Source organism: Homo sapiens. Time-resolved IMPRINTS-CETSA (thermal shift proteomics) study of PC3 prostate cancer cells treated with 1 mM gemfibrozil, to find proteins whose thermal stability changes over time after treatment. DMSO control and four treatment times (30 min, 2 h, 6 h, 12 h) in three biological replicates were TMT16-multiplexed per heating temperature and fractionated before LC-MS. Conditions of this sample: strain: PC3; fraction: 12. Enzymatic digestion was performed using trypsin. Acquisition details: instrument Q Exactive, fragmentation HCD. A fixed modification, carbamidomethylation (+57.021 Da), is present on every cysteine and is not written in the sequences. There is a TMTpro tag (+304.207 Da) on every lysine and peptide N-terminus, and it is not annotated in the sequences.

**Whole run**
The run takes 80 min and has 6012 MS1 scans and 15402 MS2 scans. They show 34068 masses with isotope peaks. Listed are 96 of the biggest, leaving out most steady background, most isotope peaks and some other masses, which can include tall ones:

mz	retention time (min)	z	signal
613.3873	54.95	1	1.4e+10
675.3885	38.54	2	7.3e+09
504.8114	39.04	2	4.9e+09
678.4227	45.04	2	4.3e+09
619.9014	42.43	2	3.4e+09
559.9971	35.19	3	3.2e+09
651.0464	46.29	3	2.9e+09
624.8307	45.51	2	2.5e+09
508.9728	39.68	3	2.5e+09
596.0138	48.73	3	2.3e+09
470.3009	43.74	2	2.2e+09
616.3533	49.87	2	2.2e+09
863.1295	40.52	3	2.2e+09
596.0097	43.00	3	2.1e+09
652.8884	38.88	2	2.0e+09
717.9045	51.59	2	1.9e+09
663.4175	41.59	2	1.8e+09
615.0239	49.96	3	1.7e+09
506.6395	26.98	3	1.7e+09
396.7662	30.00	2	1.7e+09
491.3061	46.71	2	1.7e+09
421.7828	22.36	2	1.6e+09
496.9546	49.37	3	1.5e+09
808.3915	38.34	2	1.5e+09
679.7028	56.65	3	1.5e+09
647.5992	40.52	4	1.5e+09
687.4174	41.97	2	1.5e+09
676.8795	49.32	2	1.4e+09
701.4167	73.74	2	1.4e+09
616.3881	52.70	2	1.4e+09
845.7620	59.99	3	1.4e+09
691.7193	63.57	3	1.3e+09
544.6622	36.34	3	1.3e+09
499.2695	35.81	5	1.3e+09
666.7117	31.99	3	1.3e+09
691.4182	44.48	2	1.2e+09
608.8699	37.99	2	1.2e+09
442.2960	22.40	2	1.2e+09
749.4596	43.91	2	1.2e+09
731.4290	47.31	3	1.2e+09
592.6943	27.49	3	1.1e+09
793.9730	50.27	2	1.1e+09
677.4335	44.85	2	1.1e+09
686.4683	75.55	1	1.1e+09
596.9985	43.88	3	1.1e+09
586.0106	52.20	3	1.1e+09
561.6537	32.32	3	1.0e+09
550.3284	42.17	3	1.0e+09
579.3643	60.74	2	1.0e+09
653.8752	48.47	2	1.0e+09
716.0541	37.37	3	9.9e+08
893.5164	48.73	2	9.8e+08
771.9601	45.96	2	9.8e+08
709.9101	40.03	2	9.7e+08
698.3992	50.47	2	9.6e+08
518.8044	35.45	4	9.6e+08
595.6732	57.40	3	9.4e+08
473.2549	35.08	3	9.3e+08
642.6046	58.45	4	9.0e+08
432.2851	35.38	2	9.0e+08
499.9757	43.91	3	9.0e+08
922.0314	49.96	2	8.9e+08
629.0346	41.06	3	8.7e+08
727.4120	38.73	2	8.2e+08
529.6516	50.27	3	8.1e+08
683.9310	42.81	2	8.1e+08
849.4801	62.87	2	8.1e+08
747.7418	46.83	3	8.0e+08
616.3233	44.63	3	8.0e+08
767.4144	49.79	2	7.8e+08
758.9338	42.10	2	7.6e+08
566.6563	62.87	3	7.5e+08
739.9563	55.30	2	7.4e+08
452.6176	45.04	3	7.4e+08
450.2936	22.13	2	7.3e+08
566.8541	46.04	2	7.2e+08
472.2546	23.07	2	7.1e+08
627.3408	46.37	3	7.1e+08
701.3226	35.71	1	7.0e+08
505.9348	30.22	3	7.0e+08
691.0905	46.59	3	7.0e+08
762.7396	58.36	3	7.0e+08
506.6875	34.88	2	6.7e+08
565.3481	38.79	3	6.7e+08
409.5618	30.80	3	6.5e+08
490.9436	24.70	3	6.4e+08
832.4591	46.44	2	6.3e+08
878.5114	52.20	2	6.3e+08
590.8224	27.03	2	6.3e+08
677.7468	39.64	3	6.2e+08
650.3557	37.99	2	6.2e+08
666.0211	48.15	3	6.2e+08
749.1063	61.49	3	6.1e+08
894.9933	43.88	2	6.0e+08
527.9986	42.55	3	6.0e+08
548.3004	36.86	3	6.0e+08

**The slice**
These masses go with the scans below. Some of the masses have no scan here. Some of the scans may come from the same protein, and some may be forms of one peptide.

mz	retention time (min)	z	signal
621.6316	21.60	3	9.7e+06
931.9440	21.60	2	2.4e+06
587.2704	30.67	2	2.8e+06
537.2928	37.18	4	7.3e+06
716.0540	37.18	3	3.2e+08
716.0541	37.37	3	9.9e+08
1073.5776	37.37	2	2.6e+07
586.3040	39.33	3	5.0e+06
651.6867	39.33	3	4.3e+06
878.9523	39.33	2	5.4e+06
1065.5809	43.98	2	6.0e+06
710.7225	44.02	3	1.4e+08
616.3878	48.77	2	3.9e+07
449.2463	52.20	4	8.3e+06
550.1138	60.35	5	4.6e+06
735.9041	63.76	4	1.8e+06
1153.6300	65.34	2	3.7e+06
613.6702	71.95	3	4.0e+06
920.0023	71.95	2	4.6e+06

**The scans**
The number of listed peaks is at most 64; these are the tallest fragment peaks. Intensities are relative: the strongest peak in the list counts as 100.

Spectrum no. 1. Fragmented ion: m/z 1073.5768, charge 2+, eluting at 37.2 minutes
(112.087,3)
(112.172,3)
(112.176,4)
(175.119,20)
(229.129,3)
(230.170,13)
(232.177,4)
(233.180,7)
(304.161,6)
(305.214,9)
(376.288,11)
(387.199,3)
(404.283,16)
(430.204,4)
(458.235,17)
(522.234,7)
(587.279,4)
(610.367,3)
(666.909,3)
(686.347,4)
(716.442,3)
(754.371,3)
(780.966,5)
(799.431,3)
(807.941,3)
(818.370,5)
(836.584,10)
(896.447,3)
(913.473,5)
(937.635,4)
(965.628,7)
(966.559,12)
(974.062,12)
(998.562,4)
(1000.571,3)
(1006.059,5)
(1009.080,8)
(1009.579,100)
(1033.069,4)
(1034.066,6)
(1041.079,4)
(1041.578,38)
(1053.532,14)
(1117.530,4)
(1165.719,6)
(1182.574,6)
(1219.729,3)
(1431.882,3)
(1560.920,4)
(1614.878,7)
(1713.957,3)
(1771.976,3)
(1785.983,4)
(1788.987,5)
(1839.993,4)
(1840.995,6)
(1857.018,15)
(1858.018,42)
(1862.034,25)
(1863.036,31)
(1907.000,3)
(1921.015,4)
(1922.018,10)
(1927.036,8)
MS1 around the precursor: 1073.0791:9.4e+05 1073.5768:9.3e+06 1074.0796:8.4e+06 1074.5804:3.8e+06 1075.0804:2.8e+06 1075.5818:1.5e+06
Top candidate: VKEGM[Oxidation]NIVEAM[Oxidation]ER
Chance of being right: 90%
Labelled peaks: 112.09 [imm R-NH3], 175.12 [y1], 304.16 [y2], 305.21 [cleaved tag], 376.29 [a1], 387.20 [y3-CH4SO], 404.28 [b1], 458.24 [y4-CH4SO], 522.23 [y4], 587.28 [y5-CH4SO], 686.35 [y6-CH4SO], 799.43 [y7-CH4SO], 836.58 [b2], 913.47 [y8-CH4SO], 937.64 [a3], 965.63 [b3], 1041.58 [precursor-CH4SO^2], 1117.53 [y10-CH4SO], 1219.73 [b6-CH4SO], 1431.88 [b8-CH4SO], 1560.92 [b9-CH4SO]

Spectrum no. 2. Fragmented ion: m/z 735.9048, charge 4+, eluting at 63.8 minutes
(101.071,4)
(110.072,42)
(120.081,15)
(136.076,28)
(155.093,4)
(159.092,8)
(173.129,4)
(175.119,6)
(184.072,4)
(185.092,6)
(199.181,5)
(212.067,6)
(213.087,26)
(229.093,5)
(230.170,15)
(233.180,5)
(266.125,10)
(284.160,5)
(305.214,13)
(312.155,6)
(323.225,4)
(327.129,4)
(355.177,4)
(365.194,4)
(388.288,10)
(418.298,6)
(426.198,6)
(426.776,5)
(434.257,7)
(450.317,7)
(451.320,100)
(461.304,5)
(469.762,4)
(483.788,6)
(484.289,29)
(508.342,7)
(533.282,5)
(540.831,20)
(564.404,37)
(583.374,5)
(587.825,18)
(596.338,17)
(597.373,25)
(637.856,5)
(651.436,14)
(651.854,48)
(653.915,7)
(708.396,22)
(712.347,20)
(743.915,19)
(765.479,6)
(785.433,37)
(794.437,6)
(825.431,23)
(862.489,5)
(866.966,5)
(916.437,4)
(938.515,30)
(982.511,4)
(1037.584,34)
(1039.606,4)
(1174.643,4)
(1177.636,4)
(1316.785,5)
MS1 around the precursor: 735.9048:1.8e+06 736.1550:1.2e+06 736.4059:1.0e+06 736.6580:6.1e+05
Top candidate: EYDLIVHQLATYPDVNNSIK
Chance of being right: 99%
Labelled peaks: 101.07 [imm Q], 110.07 [imm H], 136.08 [imm Y], 185.09 [PD-CO internal], 213.09 [PD internal], 229.09 [NN internal], 266.13 [HQ internal], 305.21 [cleaved tag], 312.16 [PDV internal], 365.19 [VHQ internal], 426.20 [PDVN internal], 434.26 [b1], 451.32 [y1], 564.40 [y2], 587.83 [b7^2], 651.44 [y3], 651.85 [b8^2], 708.40 [b9^2], 712.35 [b3], 743.92 [b10^2], 765.48 [y4], 785.43 [b11-H2O^2], 794.44 [b11^2], 825.43 [b4], 862.49 [y5-NH3], 866.97 [b12-H2O^2], 938.52 [b5], 1037.58 [b6], 1174.64 [b7]

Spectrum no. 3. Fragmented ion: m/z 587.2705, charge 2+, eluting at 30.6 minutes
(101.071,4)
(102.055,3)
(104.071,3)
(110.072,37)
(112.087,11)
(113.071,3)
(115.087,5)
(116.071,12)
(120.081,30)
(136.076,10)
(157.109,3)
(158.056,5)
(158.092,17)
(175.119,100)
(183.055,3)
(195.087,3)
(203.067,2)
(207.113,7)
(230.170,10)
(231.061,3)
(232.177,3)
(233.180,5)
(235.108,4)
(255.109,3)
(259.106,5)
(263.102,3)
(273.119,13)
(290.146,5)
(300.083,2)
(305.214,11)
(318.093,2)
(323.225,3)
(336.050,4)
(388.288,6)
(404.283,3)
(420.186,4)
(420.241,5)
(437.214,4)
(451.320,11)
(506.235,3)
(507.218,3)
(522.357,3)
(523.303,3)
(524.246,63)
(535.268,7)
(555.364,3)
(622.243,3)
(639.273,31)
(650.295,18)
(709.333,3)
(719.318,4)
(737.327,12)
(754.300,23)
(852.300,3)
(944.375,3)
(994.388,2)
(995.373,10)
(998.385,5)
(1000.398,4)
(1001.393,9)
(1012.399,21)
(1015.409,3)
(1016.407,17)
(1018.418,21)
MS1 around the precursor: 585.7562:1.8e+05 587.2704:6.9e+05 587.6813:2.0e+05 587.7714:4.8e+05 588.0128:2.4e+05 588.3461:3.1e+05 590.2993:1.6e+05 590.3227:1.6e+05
Top candidate: DDDSFDR
Chance of being right: 99%
Labelled peaks: 112.09 [imm R-NH3], 120.08 [imm F], 157.11 [y1-H2O], 158.09 [y1-NH3], 175.12 [y1], 203.07 [DS internal], 207.11 [SF-CO internal], 231.06 [DD internal], 235.11 [SF internal], 263.10 [FD internal], 273.12 [y2-NH3], 290.15 [y2], 300.08 [DDS-H2O internal], 305.21 [cleaved tag], 318.09 [DDS internal], 420.19 [y3-NH3], 420.24 [b1], 437.21 [y3], 506.24 [y4-H2O], 507.22 [y4-NH3], 524.25 [y4], 535.27 [b2], 622.24 [y5-NH3], 639.27 [y5], 650.30 [b3], 709.33 [a4], 719.32 [b4-H2O], 737.33 [b4], 754.30 [y6]

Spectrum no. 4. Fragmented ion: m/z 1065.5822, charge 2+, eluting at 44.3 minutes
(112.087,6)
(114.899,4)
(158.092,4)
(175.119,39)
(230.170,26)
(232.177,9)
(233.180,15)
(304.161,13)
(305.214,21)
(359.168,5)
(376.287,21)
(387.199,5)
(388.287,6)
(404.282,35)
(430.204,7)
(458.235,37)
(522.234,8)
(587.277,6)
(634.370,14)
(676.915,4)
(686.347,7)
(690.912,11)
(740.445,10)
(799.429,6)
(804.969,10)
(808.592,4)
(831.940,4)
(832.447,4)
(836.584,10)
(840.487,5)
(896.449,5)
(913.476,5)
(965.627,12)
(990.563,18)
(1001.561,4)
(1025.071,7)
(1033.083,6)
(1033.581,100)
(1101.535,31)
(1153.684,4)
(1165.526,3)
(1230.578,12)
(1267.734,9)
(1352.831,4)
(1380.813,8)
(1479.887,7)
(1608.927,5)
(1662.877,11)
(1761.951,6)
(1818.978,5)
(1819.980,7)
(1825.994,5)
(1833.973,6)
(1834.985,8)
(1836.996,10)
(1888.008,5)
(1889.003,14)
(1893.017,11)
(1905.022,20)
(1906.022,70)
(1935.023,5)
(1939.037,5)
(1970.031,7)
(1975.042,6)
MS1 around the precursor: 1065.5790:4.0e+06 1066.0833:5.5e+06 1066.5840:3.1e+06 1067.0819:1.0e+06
Relative to scan 1, this peptide measures about 15.99 Da lighter. Shared peaks include that scan's b1, b2, b3, y1, y2 and y4.
Top candidate: VKEGMNIVEAM[Oxidation]ER
Chance of being right: 99%
Labelled peaks: 112.09 [imm R-NH3], 158.09 [y1-NH3], 175.12 [y1], 304.16 [y2], 305.21 [cleaved tag], 376.29 [a1], 387.20 [y3-CH4SO], 404.28 [b1], 458.24 [y4-CH4SO], 522.23 [y4], 587.28 [y5-CH4SO], 634.37 [b6^2], 686.35 [y6-CH4SO], 690.91 [b7^2], 740.45 [b8^2], 799.43 [y7-CH4SO], 804.97 [b9^2], 808.59 [a2], 836.58 [b2], 840.49 [b10^2], 913.48 [y8-CH4SO], 965.63 [b3], 1033.58 [precursor-CH4SO^2], 1101.54 [y10-CH4SO], 1153.68 [b5], 1165.53 [y10], 1230.58 [y11-CH4SO], 1267.73 [b6], 1380.81 [b7], 1479.89 [b8], 1608.93 [b9], 1662.88 [y12-CH4SO]

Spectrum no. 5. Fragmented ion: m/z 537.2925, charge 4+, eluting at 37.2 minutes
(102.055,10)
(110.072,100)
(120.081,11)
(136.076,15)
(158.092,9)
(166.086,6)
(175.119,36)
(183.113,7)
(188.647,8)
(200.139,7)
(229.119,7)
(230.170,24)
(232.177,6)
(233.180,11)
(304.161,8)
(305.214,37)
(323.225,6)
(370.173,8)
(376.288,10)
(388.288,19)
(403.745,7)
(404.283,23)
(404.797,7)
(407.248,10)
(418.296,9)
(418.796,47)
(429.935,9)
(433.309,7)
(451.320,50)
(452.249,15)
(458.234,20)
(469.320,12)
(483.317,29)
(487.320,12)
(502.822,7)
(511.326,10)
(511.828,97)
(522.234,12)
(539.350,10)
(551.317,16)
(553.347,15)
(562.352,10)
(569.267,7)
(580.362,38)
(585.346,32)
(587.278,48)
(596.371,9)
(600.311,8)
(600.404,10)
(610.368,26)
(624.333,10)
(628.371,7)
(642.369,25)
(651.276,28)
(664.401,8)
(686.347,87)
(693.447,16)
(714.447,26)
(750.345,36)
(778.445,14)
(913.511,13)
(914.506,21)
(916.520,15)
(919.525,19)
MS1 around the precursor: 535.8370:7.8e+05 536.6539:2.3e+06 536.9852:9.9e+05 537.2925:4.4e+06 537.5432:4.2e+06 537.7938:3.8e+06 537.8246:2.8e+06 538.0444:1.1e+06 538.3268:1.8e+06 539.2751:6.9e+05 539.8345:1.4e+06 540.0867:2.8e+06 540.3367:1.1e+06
Same neutral mass as scan 1, in a different charge state and at about the same time. Recurring here: scan 1's b1, y1, y2 and y4.
Top candidate: VKEGM[Oxidation]NIVEAM[Oxidation]ER
Chance of being right: 99%
Labelled peaks: 102.06 [imm E], 158.09 [y1-NH3], 175.12 [y1], 304.16 [y2], 305.21 [cleaved tag], 376.29 [a1], 404.28 [b1], 418.80 [b2^2], 458.23 [y4-CH4SO], 483.32 [b3^2], 502.82 [b4-H2O^2], 511.83 [b4^2], 522.23 [y4], 585.35 [b5^2], 587.28 [y5-CH4SO], 642.37 [b6^2], 651.28 [y5], 686.35 [y6-CH4SO], 750.35 [y6]

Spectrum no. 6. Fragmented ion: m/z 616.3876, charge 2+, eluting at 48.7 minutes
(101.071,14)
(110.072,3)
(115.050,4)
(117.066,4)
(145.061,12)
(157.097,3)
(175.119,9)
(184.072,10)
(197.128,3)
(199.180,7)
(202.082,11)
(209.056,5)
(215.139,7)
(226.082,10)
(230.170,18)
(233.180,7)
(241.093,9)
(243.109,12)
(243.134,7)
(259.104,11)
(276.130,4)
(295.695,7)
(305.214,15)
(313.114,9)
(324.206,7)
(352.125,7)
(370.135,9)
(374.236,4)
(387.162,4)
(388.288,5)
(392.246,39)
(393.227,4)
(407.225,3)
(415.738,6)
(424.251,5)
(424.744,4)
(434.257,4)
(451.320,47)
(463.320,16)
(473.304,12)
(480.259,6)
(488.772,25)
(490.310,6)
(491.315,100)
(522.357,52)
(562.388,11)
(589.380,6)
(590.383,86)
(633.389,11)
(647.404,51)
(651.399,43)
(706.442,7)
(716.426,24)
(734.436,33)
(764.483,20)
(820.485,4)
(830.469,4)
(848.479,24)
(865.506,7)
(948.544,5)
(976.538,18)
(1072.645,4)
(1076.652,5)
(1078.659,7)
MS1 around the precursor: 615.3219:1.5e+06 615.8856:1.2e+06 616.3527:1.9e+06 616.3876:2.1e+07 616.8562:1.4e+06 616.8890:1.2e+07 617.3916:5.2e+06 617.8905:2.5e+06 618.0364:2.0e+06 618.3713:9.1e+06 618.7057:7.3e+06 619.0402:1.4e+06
Top candidate: no peptide assigned

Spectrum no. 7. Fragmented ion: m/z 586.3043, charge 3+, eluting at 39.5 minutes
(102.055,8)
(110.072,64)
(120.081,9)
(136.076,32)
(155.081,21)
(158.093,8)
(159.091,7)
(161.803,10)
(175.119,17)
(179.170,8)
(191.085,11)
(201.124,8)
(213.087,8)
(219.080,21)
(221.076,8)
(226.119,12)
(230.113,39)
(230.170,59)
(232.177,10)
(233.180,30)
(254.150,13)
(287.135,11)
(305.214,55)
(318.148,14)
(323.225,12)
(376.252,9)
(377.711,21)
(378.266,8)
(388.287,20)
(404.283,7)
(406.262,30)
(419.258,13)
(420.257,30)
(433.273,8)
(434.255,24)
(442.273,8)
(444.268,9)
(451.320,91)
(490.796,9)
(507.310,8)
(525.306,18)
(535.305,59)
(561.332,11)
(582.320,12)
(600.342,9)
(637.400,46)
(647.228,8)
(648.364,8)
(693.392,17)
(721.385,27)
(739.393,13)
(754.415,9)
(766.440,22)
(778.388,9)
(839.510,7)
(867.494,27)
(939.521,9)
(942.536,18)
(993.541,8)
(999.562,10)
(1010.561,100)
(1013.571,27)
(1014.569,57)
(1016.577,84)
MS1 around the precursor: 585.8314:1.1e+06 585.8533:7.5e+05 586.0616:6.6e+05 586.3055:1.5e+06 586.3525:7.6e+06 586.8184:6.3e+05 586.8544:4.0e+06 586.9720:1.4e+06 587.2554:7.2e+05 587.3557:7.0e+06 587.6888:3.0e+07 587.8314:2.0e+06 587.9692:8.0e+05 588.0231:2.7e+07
Top candidate: HTGPGILSM[Oxidation]ANAGPN
Chance of being right: 99%
Labelled peaks: 110.07 [imm H], 213.09 [y2-NH3], 230.11 [y2], 287.14 [y3], 305.21 [cleaved tag], 377.71 [b5^2], 434.26 [b6^2], 442.27 [b1], 490.80 [b7^2], 525.31 [b2-H2O], 600.34 [b3], 754.42 [b5], 839.51 [a6], 867.49 [b6]

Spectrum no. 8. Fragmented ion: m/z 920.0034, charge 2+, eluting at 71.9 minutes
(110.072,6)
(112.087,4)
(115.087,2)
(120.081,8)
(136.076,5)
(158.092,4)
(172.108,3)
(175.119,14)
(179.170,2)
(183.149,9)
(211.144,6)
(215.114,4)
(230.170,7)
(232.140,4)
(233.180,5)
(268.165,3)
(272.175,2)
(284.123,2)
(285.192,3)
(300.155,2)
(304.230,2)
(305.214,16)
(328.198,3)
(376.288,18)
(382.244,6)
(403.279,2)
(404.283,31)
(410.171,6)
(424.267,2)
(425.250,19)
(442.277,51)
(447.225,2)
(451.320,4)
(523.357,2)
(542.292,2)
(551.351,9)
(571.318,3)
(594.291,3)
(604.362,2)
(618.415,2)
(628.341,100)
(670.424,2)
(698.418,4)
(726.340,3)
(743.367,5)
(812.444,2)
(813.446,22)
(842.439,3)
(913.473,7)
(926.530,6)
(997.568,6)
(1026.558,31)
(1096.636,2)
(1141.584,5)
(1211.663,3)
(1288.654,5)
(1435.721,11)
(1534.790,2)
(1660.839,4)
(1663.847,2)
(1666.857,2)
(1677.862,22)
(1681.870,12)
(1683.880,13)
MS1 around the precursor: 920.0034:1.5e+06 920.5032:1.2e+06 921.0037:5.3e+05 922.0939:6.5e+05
Top candidate: VFFDIAVDGEPLGR
Chance of being right: 99%
Labelled peaks: 112.09 [imm R-NH3], 120.08 [imm F], 158.09 [y1-NH3], 175.12 [y1], 183.15 [PL-CO internal], 211.14 [PL internal], 215.11 [y2-NH3], 232.14 [y2], 268.17 [PLG internal], 284.12 [GEP internal], 300.16 [DIA internal], 305.21 [cleaved tag], 328.20 [y3-NH3], 376.29 [a1], 404.28 [b1], 410.17 [FFD internal], 424.27 [y4-H2O], 425.25 [y4-NH3], 442.28 [y4], 447.23 [FDIA internal], 523.36 [a2], 551.35 [b2], 571.32 [y5], 628.34 [y6], 670.42 [a3], 698.42 [b3], 726.34 [y7-NH3], 743.37 [y7], 813.45 [b4], 842.44 [y8], 913.47 [y9], 926.53 [b5], 997.57 [b6], 1026.56 [y10], 1096.64 [b7], 1141.58 [y11], 1211.66 [b8], 1288.65 [y12], 1435.72 [y13]

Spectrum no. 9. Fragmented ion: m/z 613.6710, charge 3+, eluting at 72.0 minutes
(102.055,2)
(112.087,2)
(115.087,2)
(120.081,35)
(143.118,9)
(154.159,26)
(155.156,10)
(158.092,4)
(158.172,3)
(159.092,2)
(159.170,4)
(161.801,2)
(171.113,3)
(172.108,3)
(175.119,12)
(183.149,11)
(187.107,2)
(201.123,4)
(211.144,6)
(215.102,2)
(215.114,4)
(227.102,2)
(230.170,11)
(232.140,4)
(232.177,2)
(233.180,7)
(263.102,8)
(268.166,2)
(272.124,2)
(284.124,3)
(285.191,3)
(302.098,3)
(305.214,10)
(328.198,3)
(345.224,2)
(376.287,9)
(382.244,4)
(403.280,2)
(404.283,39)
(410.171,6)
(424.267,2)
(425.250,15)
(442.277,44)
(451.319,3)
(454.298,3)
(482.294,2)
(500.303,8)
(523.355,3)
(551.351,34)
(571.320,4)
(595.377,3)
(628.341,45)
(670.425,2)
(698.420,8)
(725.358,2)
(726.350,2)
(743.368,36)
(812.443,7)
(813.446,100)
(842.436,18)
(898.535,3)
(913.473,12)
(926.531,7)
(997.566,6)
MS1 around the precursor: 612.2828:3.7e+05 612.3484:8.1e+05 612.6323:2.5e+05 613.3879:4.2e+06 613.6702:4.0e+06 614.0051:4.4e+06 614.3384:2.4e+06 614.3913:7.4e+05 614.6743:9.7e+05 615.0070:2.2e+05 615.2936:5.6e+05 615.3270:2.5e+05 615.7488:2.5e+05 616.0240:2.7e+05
Same neutral mass as scan 8, at another charge and at about the same time. Recurring here: that scan's y1, y2, y4, y5, y6, y7, y8 and y9.
Top candidate: VFFDIAVDGEPLGR
Chance of being right: 99%
Labelled peaks: 102.06 [imm E], 112.09 [imm R-NH3], 120.08 [imm F], 143.12 [AV-CO internal], 158.09 [y1-NH3], 171.11 [AV internal], 175.12 [y1], 183.15 [PL-CO internal], 187.11 [VD-CO internal], 211.14 [PL internal], 215.10 [VD internal], 215.11 [y2-NH3], 227.10 [EP internal], 232.14 [y2], 263.10 [FD internal], 268.17 [PLG internal], 272.12 [VDG internal], 284.12 [GEP internal], 302.10 [DGE internal], 305.21 [cleaved tag], 328.20 [y3-NH3], 345.22 [y3], 376.29 [a1], 404.28 [b1], 410.17 [FFD internal], 424.27 [y4-H2O], 425.25 [y4-NH3], 442.28 [y4], 523.36 [a2], 551.35 [b2], 571.32 [y5], 628.34 [y6], 670.43 [a3], 698.42 [b3], 725.36 [y7-H2O], 743.37 [y7], 813.45 [b4], 842.44 [y8], 898.54 [a5], 913.47 [y9], 926.53 [b5], 997.57 [b6]

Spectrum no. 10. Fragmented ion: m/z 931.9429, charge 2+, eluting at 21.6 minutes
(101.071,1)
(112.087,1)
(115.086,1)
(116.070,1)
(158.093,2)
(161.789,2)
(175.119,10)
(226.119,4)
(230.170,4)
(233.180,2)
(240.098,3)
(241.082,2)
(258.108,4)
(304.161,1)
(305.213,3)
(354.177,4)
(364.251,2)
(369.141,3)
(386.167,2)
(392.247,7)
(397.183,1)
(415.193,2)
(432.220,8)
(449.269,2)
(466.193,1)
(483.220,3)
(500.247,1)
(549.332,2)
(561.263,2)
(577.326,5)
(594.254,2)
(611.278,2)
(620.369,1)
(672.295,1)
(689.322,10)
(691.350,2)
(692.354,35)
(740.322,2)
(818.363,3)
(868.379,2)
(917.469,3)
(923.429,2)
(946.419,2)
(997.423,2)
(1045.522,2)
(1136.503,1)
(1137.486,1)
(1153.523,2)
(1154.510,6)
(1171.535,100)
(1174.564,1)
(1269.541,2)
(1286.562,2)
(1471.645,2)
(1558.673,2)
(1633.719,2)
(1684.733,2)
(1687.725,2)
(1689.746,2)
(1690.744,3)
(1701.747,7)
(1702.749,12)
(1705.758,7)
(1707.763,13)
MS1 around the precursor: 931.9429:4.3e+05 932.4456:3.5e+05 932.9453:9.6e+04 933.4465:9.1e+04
Top candidate: SGQDPQQEQEQER
Chance of being right: 99%
Labelled peaks: 101.07 [imm Q], 112.09 [imm R-NH3], 158.09 [y1-NH3], 175.12 [y1], 226.12 [PQ internal], 240.10 [QE-H2O internal], 258.11 [QE internal], 304.16 [y2], 305.21 [cleaved tag], 354.18 [PQQ internal], 364.25 [a1], 386.17 [QQE internal], 392.25 [b1], 415.19 [y3-NH3], 432.22 [y3], 449.27 [b2], 483.22 [PQQE internal], 549.33 [a3], 561.26 [y4], 577.33 [b3], 611.28 [PQQEQ internal], 672.30 [y5-NH3], 689.32 [y5], 692.35 [b4], 740.32 [PQQEQE internal], 818.36 [y6], 917.47 [b6], 923.43 [precursor-NH3^2], 946.42 [y7], 1045.52 [b7], 1153.52 [y9-H2O], 1154.51 [y9-NH3], 1171.54 [y9], 1174.56 [b8], 1269.54 [y10-NH3], 1286.56 [y10], 1471.65 [y12]

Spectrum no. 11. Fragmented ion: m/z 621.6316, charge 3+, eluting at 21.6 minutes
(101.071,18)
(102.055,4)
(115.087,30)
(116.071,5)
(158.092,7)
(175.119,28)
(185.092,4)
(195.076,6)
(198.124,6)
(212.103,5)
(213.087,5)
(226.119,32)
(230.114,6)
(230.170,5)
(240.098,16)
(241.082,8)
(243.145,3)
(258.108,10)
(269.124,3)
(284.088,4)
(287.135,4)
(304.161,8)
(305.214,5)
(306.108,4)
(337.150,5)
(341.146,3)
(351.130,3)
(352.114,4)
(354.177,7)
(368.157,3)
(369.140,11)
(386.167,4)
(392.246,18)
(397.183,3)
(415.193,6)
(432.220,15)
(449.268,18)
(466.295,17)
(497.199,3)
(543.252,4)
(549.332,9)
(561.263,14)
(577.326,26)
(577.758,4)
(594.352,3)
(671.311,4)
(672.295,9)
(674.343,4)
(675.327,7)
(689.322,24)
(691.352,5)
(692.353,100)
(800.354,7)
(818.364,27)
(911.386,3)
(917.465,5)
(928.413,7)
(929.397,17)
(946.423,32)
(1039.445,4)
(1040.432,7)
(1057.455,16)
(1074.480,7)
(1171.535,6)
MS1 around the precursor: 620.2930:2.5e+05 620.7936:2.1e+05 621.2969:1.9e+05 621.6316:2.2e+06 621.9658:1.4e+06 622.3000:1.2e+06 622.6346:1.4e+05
Same neutral mass as scan 10, at another charge and at about the same time. Recurring here: scan 10's y1, y2, y3, y4, y5, y6, y7 and y9.
Top candidate: SGQDPQQEQEQER
Chance of being right: 99%
Labelled peaks: 101.07 [imm Q], 102.06 [imm E], 158.09 [y1-NH3], 175.12 [y1], 185.09 [DP-CO internal], 198.12 [PQ-CO internal], 213.09 [DP internal], 226.12 [PQ internal], 230.11 [QE-CO internal], 240.10 [QE-H2O internal], 258.11 [QE internal], 287.14 [y2-NH3], 304.16 [y2], 305.21 [cleaved tag], 341.15 [QDP internal], 354.18 [PQQ internal], 368.16 [QQE-H2O internal], 386.17 [QQE internal], 392.25 [b1], 415.19 [y3-NH3], 432.22 [y3], 449.27 [b2], 543.25 [y4-H2O], 549.33 [a3], 561.26 [y4], 577.33 [b3], 577.76 [y9-NH3^2], 671.31 [y5-H2O], 672.30 [y5-NH3], 674.34 [b4-H2O], 675.33 [b4-NH3], 689.32 [y5], 692.35 [b4], 800.35 [y6-H2O], 818.36 [y6], 917.47 [b6], 928.41 [y7-H2O], 929.40 [y7-NH3], 946.42 [y7], 1057.46 [y8-NH3], 1074.48 [y8], 1171.54 [y9]

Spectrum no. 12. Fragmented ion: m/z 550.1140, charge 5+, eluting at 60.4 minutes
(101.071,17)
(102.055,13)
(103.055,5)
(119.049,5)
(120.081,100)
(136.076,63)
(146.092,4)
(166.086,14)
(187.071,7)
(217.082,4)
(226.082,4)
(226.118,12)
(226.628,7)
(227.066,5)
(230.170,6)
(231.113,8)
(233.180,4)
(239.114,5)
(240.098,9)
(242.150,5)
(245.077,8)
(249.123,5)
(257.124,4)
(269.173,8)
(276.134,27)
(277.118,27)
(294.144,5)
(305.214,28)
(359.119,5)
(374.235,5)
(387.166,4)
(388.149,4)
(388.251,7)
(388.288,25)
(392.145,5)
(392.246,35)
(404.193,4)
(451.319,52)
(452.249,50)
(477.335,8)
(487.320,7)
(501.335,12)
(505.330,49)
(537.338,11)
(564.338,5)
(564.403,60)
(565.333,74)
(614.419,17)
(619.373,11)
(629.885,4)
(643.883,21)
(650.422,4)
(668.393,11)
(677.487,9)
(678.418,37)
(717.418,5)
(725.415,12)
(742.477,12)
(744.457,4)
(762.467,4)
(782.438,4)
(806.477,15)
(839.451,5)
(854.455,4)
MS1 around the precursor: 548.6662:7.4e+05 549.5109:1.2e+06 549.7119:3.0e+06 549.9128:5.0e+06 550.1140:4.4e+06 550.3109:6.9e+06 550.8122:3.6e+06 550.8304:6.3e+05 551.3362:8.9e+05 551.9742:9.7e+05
Top candidate: SIYGEKFEDENFILK selected as M+2
Chance of being right: 99%
Labelled peaks: 102.06 [imm E], 120.08 [imm F], 136.08 [imm Y], 187.07 [GE internal], 217.08 [ED-CO internal], 227.07 [ED-H2O internal], 245.08 [ED internal], 249.12 [FE-CO internal], 277.12 [FE internal], 305.21 [cleaved tag], 359.12 [DEN internal], 392.15 [FED internal], 392.25 [b1], 451.32 [y1], 477.34 [a2], 487.32 [b2-H2O], 505.33 [b2], 564.40 [y2], 619.37 [GEK internal], 643.88 [b6^2], 668.39 [b3], 677.49 [y3], 717.42 [b7^2], 725.42 [b4], 782.44 [YGEK internal], 839.45 [b9^2], 854.46 [b5]

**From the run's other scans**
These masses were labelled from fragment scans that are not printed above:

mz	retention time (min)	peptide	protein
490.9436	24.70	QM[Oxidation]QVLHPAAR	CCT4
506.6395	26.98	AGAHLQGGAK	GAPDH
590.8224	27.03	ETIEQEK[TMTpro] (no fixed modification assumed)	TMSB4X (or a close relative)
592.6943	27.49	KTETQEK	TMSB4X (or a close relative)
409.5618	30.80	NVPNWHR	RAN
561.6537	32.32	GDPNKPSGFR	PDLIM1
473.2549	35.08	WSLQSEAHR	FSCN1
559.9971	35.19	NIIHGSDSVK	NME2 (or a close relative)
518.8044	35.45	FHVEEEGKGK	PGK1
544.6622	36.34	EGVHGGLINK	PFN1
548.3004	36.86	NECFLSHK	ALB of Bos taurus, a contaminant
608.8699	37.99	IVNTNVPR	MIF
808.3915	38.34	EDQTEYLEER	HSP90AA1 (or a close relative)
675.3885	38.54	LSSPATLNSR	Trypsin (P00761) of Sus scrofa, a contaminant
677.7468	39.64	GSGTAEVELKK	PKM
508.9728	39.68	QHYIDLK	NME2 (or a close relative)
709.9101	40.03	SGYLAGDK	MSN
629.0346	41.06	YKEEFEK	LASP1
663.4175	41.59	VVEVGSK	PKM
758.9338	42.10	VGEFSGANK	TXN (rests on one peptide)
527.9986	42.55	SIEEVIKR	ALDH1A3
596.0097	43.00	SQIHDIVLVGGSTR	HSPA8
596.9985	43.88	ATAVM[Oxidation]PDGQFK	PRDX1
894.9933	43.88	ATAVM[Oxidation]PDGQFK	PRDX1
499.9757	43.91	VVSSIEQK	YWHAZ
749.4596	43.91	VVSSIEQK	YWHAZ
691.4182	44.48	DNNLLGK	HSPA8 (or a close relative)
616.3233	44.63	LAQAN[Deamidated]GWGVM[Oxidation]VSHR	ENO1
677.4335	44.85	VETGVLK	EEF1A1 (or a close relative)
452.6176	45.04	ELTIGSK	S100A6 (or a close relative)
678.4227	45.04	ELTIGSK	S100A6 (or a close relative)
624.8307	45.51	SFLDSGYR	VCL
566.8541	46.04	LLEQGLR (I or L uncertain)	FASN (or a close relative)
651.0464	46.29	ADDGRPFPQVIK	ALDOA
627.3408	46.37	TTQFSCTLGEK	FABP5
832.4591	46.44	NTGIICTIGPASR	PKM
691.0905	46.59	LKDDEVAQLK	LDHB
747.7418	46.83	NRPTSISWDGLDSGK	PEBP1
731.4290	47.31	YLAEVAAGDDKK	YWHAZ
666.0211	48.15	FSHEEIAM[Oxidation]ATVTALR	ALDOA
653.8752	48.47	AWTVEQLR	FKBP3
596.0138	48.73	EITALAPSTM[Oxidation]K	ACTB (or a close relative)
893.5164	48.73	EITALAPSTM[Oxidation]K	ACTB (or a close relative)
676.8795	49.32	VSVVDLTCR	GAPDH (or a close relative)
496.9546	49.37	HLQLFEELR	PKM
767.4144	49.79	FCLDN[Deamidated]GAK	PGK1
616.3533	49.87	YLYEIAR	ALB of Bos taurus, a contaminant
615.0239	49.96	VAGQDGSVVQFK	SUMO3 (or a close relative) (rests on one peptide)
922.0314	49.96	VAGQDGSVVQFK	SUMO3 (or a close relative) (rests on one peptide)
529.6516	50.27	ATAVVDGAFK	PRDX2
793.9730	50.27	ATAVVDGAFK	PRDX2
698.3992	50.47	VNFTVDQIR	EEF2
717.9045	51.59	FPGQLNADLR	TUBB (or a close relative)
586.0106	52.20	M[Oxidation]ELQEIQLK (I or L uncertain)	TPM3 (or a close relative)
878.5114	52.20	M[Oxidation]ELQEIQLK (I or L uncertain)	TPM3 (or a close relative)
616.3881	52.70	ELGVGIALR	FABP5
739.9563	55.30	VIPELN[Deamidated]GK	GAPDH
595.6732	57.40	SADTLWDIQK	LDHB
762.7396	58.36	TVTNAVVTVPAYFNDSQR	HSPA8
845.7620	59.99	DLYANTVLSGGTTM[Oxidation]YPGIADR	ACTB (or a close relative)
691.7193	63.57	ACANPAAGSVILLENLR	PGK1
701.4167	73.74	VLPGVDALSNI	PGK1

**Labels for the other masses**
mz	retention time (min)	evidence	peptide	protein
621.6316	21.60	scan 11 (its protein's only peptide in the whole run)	SGQDPQQEQEQER	ASPSCR1 (rests on one peptide)
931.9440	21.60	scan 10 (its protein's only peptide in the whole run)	SGQDPQQEQEQER	ASPSCR1 (rests on one peptide)
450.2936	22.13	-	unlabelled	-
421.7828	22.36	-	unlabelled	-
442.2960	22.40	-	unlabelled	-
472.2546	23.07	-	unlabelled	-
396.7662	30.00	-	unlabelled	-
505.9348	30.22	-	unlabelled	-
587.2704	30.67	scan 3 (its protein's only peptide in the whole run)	DDDSFDR	MLPH (rests on one peptide)
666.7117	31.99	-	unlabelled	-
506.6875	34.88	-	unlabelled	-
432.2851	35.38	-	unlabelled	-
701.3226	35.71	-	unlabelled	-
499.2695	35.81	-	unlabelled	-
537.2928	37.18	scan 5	VKEGM[Oxidation]NIVEAM[Oxidation]ER	PPIA
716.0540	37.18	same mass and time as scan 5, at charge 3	VKEGM[Oxidation]NIVEAM[Oxidation]ER	PPIA
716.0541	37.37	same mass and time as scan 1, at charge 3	VKEGM[Oxidation]NIVEAM[Oxidation]ER	PPIA
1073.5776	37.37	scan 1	VKEGM[Oxidation]NIVEAM[Oxidation]ER	PPIA
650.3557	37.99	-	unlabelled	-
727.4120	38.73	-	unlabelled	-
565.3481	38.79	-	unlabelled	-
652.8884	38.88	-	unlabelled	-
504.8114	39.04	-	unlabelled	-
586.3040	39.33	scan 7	HTGPGILSM[Oxidation]ANAGPN	PPIA
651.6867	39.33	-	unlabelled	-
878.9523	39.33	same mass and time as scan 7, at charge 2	HTGPGILSM[Oxidation]ANAGPN	PPIA
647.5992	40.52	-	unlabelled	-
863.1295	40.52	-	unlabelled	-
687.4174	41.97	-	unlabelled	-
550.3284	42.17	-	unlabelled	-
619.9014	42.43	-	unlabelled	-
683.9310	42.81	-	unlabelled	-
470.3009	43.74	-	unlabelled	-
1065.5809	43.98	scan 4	VKEGMNIVEAM[Oxidation]ER	PPIA
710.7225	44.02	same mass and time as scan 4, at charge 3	VKEGMNIVEAM[Oxidation]ER	PPIA
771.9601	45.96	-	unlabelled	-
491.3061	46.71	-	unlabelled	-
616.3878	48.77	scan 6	unlabelled	-
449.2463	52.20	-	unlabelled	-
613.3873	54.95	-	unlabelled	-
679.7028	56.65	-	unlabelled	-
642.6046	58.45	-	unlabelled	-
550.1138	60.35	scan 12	SIYGEKFEDENFILK selected as M+2	PPIA
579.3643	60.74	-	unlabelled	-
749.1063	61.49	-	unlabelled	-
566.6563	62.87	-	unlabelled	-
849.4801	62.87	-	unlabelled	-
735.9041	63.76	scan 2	EYDLIVHQLATYPDVNNSIK	VPS26A
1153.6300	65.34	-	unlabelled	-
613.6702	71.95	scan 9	VFFDIAVDGEPLGR	PPIA
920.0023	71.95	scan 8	VFFDIAVDGEPLGR	PPIA
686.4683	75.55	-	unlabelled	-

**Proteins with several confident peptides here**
- Scans 1, 4, 5, 7, 8, 9 and 12: 4 peptides of Peptidyl-prolyl cis-trans isomerase A (PPIA, P62937). These scans cover residues 6-19, 77-106 and 132-144 of its 165 residues.